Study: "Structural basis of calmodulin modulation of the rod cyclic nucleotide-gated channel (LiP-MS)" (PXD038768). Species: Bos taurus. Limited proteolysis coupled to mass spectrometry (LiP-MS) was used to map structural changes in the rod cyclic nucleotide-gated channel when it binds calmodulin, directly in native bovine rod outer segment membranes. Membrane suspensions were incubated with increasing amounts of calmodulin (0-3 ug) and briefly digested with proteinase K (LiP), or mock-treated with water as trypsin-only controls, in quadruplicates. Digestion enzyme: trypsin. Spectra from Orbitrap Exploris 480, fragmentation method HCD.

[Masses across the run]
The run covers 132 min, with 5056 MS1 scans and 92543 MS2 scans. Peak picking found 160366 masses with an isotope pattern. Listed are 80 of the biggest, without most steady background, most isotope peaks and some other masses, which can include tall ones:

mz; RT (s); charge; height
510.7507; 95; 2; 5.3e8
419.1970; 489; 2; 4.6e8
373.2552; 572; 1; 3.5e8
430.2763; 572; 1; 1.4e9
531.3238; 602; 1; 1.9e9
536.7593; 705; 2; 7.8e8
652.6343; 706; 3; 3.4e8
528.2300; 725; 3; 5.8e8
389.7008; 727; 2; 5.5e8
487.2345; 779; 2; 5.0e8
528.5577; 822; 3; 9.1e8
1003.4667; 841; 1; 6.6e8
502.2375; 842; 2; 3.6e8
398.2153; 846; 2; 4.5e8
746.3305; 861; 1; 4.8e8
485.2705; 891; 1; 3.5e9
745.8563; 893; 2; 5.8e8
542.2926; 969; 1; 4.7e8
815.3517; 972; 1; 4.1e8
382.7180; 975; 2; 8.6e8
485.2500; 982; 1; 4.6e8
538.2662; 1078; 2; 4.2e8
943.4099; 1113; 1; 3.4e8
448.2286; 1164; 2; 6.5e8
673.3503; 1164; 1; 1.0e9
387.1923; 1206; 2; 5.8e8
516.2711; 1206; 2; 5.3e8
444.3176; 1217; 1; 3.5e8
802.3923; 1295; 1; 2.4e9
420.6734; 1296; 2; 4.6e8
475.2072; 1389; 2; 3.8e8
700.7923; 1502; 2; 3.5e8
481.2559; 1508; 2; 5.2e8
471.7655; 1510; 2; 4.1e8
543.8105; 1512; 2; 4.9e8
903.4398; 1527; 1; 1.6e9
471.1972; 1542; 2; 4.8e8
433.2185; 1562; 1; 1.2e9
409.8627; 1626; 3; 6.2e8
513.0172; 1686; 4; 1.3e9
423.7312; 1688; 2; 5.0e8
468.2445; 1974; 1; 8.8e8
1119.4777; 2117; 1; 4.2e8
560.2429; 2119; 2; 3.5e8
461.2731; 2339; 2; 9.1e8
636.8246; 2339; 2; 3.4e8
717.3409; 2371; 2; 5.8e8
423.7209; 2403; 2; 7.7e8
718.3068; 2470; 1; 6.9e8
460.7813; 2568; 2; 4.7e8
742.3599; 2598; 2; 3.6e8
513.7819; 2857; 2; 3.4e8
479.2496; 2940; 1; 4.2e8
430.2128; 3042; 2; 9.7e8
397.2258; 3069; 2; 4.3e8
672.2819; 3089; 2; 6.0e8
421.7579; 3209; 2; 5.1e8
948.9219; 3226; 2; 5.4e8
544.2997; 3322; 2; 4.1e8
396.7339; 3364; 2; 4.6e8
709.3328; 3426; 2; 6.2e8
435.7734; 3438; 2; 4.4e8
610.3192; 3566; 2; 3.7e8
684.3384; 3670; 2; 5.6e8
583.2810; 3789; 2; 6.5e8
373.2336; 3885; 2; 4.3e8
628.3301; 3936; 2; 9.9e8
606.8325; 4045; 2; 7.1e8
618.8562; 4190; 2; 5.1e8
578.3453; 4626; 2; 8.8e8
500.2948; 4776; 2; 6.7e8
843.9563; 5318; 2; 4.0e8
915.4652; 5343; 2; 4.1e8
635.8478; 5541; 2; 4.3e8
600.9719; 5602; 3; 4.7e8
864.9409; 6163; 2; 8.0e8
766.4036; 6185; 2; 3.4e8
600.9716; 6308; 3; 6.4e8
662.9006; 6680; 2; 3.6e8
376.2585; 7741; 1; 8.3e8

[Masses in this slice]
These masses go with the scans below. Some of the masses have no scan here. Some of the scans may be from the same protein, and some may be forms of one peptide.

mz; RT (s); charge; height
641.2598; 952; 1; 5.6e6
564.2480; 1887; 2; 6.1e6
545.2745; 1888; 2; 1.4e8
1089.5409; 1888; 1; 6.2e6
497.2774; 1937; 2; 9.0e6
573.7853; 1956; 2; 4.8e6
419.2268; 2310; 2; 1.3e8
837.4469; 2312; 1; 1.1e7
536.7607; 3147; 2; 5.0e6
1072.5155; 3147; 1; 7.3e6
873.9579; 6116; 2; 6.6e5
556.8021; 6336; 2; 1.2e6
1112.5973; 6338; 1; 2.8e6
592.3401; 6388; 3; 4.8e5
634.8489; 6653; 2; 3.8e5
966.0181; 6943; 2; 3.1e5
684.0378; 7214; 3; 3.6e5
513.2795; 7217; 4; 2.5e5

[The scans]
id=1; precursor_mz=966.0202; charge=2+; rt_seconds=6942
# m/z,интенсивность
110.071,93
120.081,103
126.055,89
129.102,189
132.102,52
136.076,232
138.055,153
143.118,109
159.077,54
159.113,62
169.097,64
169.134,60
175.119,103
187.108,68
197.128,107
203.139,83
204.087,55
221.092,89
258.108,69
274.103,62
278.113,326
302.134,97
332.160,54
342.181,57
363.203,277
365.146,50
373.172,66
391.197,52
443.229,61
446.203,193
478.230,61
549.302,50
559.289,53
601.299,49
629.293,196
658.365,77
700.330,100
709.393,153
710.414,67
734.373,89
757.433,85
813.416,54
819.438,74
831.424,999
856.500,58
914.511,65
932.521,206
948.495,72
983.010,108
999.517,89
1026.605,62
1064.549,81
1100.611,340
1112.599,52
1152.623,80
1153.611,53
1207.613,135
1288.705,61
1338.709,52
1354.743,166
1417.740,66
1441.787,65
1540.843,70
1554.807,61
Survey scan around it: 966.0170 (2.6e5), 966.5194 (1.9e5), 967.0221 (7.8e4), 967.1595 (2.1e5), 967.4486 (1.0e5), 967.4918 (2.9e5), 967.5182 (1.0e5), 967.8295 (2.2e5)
Call: YGGISVGGKLPAPPFTGEAL
How sure: firm, 99%
Other contenders: none
Peak labels: 120.081 imm F | 132.102 y1 | 136.076 imm Y | 159.077 internal-TG | 159.113 internal-SV-CO | 169.097 internal-PA | 187.108 internal-SV | 203.139 y2 | 221.092 b2 | 258.108 internal-GEA | 278.113 b3 | 342.181 internal-PPF | 363.203 a4 | 391.197 b4 | 443.229 internal-PPFT | 478.230 b5 | 559.289 b6-H2O | 629.293 internal-PPFTGE | 734.373 y7 | 813.416 y8-H2O | 819.438 b9 | 831.424 y8 | 914.511 b10-H2O | 932.521 b10 | 999.517 y10 | 1100.611 b12 | 1112.599 y11 | 1354.743 y14 | 1441.787 b15 | 1540.843 y16

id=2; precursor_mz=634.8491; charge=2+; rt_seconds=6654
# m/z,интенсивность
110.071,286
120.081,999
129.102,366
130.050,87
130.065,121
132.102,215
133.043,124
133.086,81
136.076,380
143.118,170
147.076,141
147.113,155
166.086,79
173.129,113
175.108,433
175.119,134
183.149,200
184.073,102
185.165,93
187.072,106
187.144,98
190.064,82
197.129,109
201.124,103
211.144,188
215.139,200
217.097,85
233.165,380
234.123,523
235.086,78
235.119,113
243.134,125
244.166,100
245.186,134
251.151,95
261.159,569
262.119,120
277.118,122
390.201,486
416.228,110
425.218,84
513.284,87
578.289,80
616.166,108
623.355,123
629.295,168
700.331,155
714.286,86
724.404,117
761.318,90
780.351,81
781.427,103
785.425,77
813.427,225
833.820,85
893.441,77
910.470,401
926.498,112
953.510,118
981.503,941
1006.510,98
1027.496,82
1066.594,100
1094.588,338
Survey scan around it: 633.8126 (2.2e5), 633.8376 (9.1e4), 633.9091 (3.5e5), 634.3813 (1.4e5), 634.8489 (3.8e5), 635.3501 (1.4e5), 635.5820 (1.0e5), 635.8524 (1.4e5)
Call: LPAPPFTGEALVG
How sure: firm, 99%
Other contenders: none
Peak labels: 120.081 imm F | 175.108 y2 | 183.149 a2 | 211.144 b2 | 623.355 b6 | 629.295 internal-PPFTGE | 724.404 b7 | 781.427 b8 | 910.470 b9 | 953.510 a10 | 981.503 b10 | 1066.594 a11 | 1094.588 b11

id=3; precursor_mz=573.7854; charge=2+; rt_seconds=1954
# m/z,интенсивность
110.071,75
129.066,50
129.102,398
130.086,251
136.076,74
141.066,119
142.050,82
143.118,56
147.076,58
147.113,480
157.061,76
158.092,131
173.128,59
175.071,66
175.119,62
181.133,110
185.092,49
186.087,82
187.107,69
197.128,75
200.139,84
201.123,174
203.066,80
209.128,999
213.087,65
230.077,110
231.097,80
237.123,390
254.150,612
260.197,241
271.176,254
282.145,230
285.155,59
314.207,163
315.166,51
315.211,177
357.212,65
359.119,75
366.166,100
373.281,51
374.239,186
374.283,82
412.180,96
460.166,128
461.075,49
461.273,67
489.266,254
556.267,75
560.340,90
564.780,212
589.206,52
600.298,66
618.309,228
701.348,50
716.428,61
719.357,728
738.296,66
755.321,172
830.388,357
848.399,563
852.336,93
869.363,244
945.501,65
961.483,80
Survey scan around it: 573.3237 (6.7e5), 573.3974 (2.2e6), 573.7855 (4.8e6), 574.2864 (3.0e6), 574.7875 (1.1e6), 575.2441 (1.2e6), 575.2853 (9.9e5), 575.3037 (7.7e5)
Call: [Carbamidomethyl]-QLETEDNIK
How sure: good, 90%
Other contenders: none
Peak labels: 129.102 y1-H2O | 130.086 y1-NH3 | 147.113 y1 | 158.092 a1 | 186.087 b1 | 213.087 internal-ET-H2O | 230.077 internal-DN | 231.097 internal-ET | 260.197 y2 | 271.176 a2 | 282.145 b2-NH3 | 357.212 y3-NH3 | 359.119 internal-EDN | 374.239 y3 | 460.166 internal-TEDN | 489.266 y4 | 564.780 prec-H2O^2 | 600.298 y5-H2O | 618.309 y5 | 701.348 y6-H2O | 719.357 y6 | 755.321 b6-H2O | 830.388 y7-H2O | 848.399 y7 | 869.363 b7-H2O | 961.483 y8

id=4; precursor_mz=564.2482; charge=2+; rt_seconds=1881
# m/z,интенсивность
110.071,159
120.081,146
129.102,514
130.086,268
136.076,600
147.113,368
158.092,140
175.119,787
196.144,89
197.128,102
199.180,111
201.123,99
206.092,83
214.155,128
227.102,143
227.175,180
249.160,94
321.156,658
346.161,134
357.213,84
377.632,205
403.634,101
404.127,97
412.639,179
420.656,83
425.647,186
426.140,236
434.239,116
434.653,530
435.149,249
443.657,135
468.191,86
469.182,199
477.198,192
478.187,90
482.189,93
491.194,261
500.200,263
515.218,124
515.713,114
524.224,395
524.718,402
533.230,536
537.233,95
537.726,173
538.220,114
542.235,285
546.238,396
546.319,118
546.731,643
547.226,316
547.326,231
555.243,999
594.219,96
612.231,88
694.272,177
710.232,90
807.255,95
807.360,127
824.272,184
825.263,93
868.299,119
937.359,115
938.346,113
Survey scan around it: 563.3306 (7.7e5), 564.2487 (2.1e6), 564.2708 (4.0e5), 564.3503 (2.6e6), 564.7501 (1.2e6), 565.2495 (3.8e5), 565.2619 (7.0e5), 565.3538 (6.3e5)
Call: QLETEDNIK + a calcium ion in place of two protons (+37.947 Da) (site open)
How sure: speculative, 30%
Other contenders: none
Peak labels: 129.102 y1-H2O | 130.086 y1-NH3 | 147.113 y1 | 214.155 a2 | 357.213 y3-NH3 | 555.243 prec-H2O^2 | 868.299 b7

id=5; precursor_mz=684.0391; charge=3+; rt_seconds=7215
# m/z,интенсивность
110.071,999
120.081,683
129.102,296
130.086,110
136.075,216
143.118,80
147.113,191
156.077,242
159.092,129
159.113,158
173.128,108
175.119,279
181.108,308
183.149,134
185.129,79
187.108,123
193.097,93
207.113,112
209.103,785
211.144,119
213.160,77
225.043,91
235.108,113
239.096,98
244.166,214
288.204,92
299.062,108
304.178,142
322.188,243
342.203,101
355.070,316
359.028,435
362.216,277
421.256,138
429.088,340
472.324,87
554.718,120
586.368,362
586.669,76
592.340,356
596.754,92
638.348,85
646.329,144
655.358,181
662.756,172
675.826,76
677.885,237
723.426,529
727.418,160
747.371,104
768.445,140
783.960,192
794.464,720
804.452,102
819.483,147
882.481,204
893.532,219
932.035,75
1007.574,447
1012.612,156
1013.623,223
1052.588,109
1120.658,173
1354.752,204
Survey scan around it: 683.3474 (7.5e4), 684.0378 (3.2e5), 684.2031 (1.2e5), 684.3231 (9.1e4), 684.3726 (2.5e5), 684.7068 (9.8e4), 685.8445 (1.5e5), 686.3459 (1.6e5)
Call: GW[Dioxidation]HALVSFLNVAHNAILR
How sure: good, 85%
Other contenders: none
Peak labels: 110.071 imm H | 120.081 imm F | 159.092 imm W | 159.113 internal-VS-CO | 175.119 y1 | 181.108 internal-HA-CO | 185.129 internal-AL | 187.108 internal-VS | 207.113 internal-SF-CO | 209.103 internal-HA | 213.160 internal-LV | 235.108 internal-SF | 288.204 y2 | 322.188 internal-HAL | 362.216 y6^2 | 421.256 internal-HALV | 472.324 y4 | 586.368 y5 | 592.340 y16^3 | 677.885 y12^2 | 723.426 y6 | 727.418 y13^2 | 783.960 y14^2 | 794.464 y7 | 819.483 y15^2 | 893.532 y8 | 1007.574 y9 | 1120.658 y10 | 1354.752 y12

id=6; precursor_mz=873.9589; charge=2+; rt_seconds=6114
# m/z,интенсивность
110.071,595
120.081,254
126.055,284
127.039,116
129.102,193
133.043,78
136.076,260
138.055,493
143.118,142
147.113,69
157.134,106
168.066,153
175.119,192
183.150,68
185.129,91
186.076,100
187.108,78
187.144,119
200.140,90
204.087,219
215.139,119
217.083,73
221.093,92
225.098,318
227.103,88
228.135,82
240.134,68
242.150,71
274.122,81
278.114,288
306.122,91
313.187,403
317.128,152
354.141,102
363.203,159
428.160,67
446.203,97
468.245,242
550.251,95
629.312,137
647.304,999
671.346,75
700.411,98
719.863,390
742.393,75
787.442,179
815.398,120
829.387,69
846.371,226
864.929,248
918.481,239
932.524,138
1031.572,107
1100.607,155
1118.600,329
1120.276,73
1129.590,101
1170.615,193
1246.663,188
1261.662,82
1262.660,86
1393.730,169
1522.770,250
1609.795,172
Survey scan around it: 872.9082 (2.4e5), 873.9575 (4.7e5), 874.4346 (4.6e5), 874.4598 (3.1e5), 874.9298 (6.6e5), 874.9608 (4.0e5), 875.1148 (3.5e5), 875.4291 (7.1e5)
Against scan 1, the neutral mass is about 184.12 Da lighter. Recurring here: scan 1's b2, b3, b10 and b12. Shifted by that mass: scan 1's y7 to 550.251 (y5 here), y8 to 647.304 (y6 here), y10 to 815.398 (y8 here), y14 to 1170.615 (y12 here).
Call: YGGISVGGKLPAPPFTGE
How sure: fair, 80%
Other contenders: none
Peak labels: 120.081 imm F | 136.076 imm Y | 221.093 b2 | 228.135 internal-GGI | 278.114 b3 | 363.203 internal-PAPP | 550.251 y5 | 647.304 y6 | 815.398 y8 | 932.524 b10 | 1100.607 b12 | 1170.615 y12

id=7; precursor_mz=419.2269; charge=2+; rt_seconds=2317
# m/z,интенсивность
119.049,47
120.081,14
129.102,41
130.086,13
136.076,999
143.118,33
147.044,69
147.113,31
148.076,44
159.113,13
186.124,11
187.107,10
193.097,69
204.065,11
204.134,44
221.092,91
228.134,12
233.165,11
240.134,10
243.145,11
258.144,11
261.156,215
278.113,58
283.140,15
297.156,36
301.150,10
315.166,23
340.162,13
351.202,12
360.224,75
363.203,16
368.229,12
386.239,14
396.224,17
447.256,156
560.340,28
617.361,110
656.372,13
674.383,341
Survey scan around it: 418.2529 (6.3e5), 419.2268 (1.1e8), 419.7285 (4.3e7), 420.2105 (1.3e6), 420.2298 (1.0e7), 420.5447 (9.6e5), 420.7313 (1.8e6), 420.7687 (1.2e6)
Relative to scan 1, the neutral mass is about 1093.59 Da lighter. Shared peaks include scan 1's b2 and b3. Moved by the same mass: that scan's y14 to 261.156 (y3 here), y16 to 447.256 (y5 here).
Call: YGGISVGGK
How sure: firm, 99%
Other contenders: none
Peak labels: 129.102 y1-H2O | 130.086 y1-NH3 | 136.076 imm Y | 147.113 y1 | 186.124 y2-H2O | 187.107 y2-NH3 | 193.097 a2 | 204.134 y2 | 221.092 b2 | 228.134 internal-GGI | 240.134 internal-GIS-H2O | 243.145 y3-H2O | 258.144 internal-GIS | 261.156 y3 | 278.113 b3 | 301.150 internal-SVGG | 315.166 internal-GGIS | 360.224 y4 | 447.256 y5 | 560.340 y6 | 617.361 y7 | 656.372 y8-H2O | 674.383 y8

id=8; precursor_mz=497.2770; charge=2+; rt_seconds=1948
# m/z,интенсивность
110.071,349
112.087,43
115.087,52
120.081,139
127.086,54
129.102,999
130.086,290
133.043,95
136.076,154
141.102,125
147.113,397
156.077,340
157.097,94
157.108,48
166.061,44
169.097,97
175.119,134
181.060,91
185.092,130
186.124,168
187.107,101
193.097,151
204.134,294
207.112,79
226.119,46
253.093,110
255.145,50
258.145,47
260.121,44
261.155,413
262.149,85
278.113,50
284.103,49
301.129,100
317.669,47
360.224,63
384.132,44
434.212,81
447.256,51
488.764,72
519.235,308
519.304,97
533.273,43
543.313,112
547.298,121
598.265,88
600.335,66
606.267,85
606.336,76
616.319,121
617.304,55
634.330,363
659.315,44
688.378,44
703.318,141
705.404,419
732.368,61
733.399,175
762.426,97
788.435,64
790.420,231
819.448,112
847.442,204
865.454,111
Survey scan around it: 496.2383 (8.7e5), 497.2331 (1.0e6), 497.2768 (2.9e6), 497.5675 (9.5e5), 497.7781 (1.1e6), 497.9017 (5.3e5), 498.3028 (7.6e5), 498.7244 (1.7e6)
Relative to scan 7, this peptide measures about 156.10 Da heavier. Recurring here: that scan's y1, y2, y3, y4 and y5. Shifted by that mass: scan 7's b3 to 434.212 (b4 here).
Call: RYGGISVGGK
How sure: firm, 99%
Other contenders: none
Peak labels: 112.087 imm R-NH3 | 129.102 y1-H2O | 130.086 y1-NH3 | 136.076 imm Y | 147.113 y1 | 186.124 y2-H2O | 187.107 y2-NH3 | 204.134 y2 | 258.145 internal-GIS | 261.155 y3 | 278.113 internal-YGG | 317.669 b6^2 | 360.224 y4 | 434.212 b4 | 447.256 y5 | 488.764 prec-NH3^2 | 519.304 a5 | 543.313 y6-NH3 | 547.298 b5 | 600.335 y7-NH3 | 606.336 a6 | 616.319 b6-H2O | 617.304 b6-NH3 | 634.330 b6 | 705.404 a7 | 733.399 b7 | 762.426 a8 | 790.420 b8 | 819.448 a9 | 847.442 b9

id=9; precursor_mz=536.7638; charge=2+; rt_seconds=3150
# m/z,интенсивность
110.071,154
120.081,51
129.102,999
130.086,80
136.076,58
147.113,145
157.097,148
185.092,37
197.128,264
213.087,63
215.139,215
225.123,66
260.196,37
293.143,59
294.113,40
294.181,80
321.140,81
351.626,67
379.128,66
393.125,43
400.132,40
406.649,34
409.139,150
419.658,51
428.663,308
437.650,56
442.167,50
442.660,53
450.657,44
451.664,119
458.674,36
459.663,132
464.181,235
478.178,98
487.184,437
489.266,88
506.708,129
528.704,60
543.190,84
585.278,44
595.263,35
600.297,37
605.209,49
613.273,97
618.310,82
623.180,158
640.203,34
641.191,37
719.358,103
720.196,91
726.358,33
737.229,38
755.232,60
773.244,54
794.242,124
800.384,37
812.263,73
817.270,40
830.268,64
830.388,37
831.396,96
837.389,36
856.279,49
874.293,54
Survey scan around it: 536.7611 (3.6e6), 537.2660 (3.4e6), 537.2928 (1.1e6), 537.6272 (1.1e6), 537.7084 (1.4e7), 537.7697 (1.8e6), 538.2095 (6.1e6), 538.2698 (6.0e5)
Against scan 3, the neutral mass is about 74.04 Da lighter. The peaks in common include scan 3's y1, y2, y4, y5 and y6.
Call: [Gln->pyro-Glu]-QLETEDNIK
How sure: good, 90%
Other contenders: none
Peak labels: 129.102 y1-H2O | 130.086 y1-NH3 | 147.113 y1 | 197.128 a2 | 225.123 b2 | 260.196 y2 | 489.266 y4 | 600.297 y5-H2O | 618.310 y5 | 719.358 y6 | 830.388 y7-H2O

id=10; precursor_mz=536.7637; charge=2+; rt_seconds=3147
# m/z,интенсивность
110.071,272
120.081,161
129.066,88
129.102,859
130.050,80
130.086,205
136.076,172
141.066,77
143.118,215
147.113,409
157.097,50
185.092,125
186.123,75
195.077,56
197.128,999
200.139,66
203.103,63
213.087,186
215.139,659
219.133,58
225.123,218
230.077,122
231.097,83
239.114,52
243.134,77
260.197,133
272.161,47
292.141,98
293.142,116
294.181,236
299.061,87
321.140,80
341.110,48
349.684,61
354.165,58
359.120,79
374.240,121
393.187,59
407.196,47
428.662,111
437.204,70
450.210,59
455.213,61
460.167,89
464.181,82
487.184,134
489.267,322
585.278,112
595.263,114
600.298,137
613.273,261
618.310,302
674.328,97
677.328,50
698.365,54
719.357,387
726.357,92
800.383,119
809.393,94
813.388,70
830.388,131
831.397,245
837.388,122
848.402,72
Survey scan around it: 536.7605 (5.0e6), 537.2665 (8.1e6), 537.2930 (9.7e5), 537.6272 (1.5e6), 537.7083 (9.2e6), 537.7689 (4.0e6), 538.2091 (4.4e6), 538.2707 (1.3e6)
The same precursor as scan 9 and at about the same time. The peaks in common include that scan's b2, y1, y2, y4, y5 and y6.
Call: [Gln->pyro-Glu]-QLETEDNIK
How sure: firm, 99%
Other contenders: none
Peak labels: 129.102 y1-H2O | 130.086 y1-NH3 | 147.113 y1 | 197.128 a2 | 225.123 b2 | 260.197 y2 | 341.110 internal-EDN-H2O | 354.165 b3 | 359.120 internal-EDN | 374.240 y3 | 437.204 b4-H2O | 455.213 b4 | 460.167 internal-TEDN | 489.267 y4 | 600.298 y5-H2O | 618.310 y5 | 719.357 y6 | 830.388 y7-H2O | 848.402 y7

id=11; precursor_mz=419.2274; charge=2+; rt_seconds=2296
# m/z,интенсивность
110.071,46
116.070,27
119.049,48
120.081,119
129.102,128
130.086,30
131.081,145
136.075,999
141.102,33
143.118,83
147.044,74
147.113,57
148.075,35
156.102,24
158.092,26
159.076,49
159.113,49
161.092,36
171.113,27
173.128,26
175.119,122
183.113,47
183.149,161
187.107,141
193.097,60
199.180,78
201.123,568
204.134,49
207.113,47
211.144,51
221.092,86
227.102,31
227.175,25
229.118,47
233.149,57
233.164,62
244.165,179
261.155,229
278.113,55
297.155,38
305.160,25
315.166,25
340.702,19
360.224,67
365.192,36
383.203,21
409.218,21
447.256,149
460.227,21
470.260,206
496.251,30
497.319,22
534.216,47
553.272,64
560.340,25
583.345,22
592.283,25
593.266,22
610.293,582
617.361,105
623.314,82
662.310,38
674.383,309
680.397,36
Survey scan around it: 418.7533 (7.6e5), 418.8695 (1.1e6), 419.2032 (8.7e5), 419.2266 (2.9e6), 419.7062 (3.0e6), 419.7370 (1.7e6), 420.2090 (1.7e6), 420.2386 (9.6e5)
The same precursor as scan 7 and at about the same time. Recurring here: that scan's y1, y2, y3, y4, y5, y6, y7 and y8.
Call: YGGISVGGK
How sure: firm, 99%
Other contenders: none
Peak labels: 129.102 y1-H2O | 130.086 y1-NH3 | 136.075 imm Y | 147.113 y1 | 187.107 y2-NH3 | 193.097 a2 | 204.134 y2 | 221.092 b2 | 261.155 y3 | 278.113 b3 | 315.166 internal-GGIS | 360.224 y4 | 447.256 y5 | 560.340 y6 | 617.361 y7 | 674.383 y8

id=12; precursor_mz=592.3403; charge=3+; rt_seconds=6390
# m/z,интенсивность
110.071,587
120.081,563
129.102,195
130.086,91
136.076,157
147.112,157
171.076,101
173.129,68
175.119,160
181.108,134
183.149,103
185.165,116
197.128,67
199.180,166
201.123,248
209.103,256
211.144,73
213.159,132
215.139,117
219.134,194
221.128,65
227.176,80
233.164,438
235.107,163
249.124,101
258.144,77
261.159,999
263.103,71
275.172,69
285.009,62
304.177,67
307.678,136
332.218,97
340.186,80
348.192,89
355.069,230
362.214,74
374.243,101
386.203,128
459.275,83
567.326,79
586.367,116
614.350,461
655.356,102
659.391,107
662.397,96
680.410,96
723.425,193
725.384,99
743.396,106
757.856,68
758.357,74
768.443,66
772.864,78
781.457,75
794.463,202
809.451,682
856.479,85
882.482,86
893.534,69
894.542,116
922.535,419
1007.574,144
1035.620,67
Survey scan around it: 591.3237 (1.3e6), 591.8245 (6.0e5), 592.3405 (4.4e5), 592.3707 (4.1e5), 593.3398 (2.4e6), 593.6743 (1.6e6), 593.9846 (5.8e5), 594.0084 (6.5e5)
Relative to scan 5, the neutral mass is about 275.10 Da lighter. Recurring here: scan 5's y1, y5, y6, y6^2, y7, y8 and y9.
Call: HALVSFLNVAHNAILR
How sure: firm, 99%
Other contenders: none
Peak labels: 110.071 imm H | 120.081 imm F | 175.119 y1 | 181.108 a2 | 209.103 b2 | 304.177 b3-H2O | 348.192 internal-SFL | 362.214 y6^2 | 586.367 y5 | 655.356 b6 | 723.425 y6 | 768.443 b7 | 794.463 y7 | 882.482 b8 | 893.534 y8 | 1007.574 y9

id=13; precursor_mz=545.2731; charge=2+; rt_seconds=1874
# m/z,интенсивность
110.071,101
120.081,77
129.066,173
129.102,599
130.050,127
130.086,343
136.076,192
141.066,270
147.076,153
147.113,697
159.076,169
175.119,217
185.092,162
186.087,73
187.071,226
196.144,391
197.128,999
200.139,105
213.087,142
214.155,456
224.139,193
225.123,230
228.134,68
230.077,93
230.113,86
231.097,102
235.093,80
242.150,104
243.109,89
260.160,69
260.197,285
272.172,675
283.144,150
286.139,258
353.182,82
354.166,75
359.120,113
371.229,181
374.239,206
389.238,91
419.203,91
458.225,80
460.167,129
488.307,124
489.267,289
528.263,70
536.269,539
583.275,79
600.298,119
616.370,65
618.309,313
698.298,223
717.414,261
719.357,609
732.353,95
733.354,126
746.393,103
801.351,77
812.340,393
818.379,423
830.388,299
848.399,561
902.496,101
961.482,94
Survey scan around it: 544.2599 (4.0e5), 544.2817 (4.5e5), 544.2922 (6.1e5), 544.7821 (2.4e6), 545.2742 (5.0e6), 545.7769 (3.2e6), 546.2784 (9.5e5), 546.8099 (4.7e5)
Compared with scan 3, the neutral mass is about 57.02 Da lighter. Recurring here: that scan's y1, y2, y3, y4, y5, y6, y7 and y8.
Call: QLETEDNIK
How sure: firm, 99%
Other contenders: none
Peak labels: 129.102 y1-H2O | 130.086 y1-NH3 | 147.113 y1 | 200.139 internal-NI-CO | 213.087 internal-ET-H2O | 214.155 a2 | 224.139 b2-H2O | 225.123 b2-NH3 | 228.134 internal-NI | 230.077 internal-DN | 231.097 internal-ET | 242.150 b2 | 260.197 y2 | 353.182 b3-H2O | 354.166 b3-NH3 | 359.120 internal-EDN | 374.239 y3 | 460.167 internal-TEDN | 489.267 y4 | 536.269 prec-H2O^2 | 583.275 b5-H2O | 600.298 y5-H2O | 618.309 y5 | 698.298 b6-H2O | 719.357 y6 | 812.340 b7-H2O | 830.388 y7-H2O | 848.399 y7 | 961.482 y8

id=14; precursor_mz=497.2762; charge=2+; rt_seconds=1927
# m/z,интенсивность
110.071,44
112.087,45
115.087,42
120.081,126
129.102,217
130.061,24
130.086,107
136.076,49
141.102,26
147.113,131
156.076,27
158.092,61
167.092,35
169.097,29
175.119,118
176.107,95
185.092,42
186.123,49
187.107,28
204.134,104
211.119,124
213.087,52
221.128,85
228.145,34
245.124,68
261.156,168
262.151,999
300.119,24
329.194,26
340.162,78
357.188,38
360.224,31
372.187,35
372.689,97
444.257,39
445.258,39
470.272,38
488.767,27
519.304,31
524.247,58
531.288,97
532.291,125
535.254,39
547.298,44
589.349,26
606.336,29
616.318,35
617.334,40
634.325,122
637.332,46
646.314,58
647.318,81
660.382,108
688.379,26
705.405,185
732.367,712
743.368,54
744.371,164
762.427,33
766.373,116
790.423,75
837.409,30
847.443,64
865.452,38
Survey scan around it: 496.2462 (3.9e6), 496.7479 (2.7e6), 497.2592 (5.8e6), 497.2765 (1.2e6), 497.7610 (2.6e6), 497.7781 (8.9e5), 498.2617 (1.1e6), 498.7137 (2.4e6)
The same precursor as scan 8 and at about the same time. The peaks in common include that scan's b5, b6, b8, b9, y1, y2, y3 and y4.
Call: RYGGISVGGK
How sure: firm, 99%
Other contenders: none
Peak labels: 112.087 imm R-NH3 | 129.102 y1-H2O | 130.086 y1-NH3 | 136.076 imm Y | 147.113 y1 | 186.123 y2-H2O | 187.107 y2-NH3 | 204.134 y2 | 261.156 y3 | 360.224 y4 | 488.767 prec-NH3^2 | 519.304 a5 | 547.298 b5 | 606.336 a6 | 616.318 b6-H2O | 634.325 b6 | 762.427 a8 | 790.423 b8 | 847.443 b9

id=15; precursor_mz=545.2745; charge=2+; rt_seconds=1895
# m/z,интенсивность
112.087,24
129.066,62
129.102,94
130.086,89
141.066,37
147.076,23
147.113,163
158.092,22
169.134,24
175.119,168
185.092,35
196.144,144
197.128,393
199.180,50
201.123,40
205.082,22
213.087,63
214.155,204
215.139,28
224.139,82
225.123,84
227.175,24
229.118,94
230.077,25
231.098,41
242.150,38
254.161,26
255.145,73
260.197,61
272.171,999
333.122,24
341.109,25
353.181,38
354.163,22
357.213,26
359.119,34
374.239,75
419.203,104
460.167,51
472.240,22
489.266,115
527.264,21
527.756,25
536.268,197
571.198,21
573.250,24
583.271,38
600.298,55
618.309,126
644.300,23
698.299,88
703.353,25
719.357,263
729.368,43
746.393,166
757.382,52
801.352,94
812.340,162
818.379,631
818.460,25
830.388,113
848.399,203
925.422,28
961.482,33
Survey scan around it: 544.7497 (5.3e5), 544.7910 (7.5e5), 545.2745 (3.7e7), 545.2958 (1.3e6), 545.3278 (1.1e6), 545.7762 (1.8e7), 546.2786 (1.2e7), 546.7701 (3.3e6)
Same precursor as scan 13 and at about the same time. Shared peaks include that scan's y1, y2, y3, y4, y5, y6, y7 and y8.
Call: QLETEDNIK
How sure: firm, 99%
Other contenders: none
Peak labels: 129.102 y1-H2O | 130.086 y1-NH3 | 147.113 y1 | 214.155 a2 | 224.139 b2-H2O | 225.123 b2-NH3 | 242.150 b2 | 260.197 y2 | 341.109 internal-EDN-H2O | 353.181 b3-H2O | 354.163 b3-NH3 | 357.213 y3-NH3 | 359.119 internal-EDN | 374.239 y3 | 460.167 internal-TEDN | 472.240 b4 | 489.266 y4 | 536.268 prec-H2O^2 | 583.271 b5-H2O | 600.298 y5-H2O | 618.309 y5 | 698.299 b6-H2O | 719.357 y6 | 812.340 b7-H2O | 830.388 y7-H2O | 848.399 y7 | 925.422 b8-H2O | 961.482 y8

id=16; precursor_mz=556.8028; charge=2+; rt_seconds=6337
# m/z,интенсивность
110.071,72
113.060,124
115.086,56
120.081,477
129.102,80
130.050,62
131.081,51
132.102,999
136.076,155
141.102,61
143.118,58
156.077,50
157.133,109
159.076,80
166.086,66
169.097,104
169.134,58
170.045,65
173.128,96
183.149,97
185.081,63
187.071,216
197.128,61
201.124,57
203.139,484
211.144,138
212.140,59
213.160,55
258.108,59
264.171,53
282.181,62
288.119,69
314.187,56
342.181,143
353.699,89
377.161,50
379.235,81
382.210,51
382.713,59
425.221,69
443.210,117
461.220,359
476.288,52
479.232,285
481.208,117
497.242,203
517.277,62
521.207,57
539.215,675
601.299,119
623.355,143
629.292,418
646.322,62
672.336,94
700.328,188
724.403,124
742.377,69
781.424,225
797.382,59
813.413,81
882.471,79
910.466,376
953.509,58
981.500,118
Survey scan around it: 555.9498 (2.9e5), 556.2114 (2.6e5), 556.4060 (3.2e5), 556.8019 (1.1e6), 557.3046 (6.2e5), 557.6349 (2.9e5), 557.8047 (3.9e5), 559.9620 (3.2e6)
Against scan 2, the neutral mass is about 156.09 Da lighter. Recurring here: scan 2's b2, b6, b7, b8, b9 and b10.
Call: LPAPPFTGEAL
How sure: firm, 99%
Other contenders: none
Peak labels: 120.081 imm F | 132.102 y1 | 183.149 a2 | 203.139 y2 | 211.144 b2 | 258.108 internal-GEA | 264.171 b3-H2O | 282.181 b3 | 288.119 internal-TGE | 342.181 internal-PPF | 379.235 b4 | 476.288 b5 | 623.355 b6 | 629.292 internal-PPFTGE | 724.403 b7 | 781.424 b8 | 813.413 y8-H2O | 882.471 a9 | 910.466 b9 | 953.509 a10 | 981.500 b10

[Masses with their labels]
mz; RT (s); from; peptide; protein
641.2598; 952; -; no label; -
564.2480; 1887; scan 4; QLETEDNIK plus a calcium ion in place of two protons (+37.947 Da), site not determined (only a guess); ABCA4, if the peptide is right
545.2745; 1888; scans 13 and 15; QLETEDNIK; ABCA4
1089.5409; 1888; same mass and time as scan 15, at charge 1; QLETEDNIK; ABCA4
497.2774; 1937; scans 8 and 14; RYGGISVGGK; ABCA4
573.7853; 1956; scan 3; [Carbamidomethyl]-QLETEDNIK; ABCA4
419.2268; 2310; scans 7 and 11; YGGISVGGK; ABCA4
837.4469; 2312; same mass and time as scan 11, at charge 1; YGGISVGGK; ABCA4
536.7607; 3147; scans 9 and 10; [Gln->pyro-Glu]-QLETEDNIK; ABCA4
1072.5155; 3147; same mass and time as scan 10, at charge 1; [Gln->pyro-Glu]-QLETEDNIK; ABCA4
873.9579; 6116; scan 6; YGGISVGGKLPAPPFTGE (uncertain); ABCA4, if the peptide is right
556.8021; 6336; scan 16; LPAPPFTGEAL; ABCA4
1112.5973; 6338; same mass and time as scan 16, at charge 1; LPAPPFTGEAL; ABCA4
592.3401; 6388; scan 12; HALVSFLNVAHNAILR; ABCA4
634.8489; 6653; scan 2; LPAPPFTGEALVG; ABCA4
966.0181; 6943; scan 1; YGGISVGGKLPAPPFTGEAL; ABCA4
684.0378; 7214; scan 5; GW[Dioxidation]HALVSFLNVAHNAILR; ABCA4
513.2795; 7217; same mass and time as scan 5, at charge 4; GW[Dioxidation]HALVSFLNVAHNAILR; ABCA4

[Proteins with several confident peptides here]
- Scans 1, 2, 3, 5, 7, 8, 9, 10, 11, 12, 13, 14, 15 and 16: 8 peptides of Retinal-specific phospholipid-transporting ATPase ABCA4 (ABCA4, F1MWM0). These scans cover residues 1554-1576, 1606-1614 and 1621-1638 of its 2281 residues. Scans 4 and 6 may belong here too.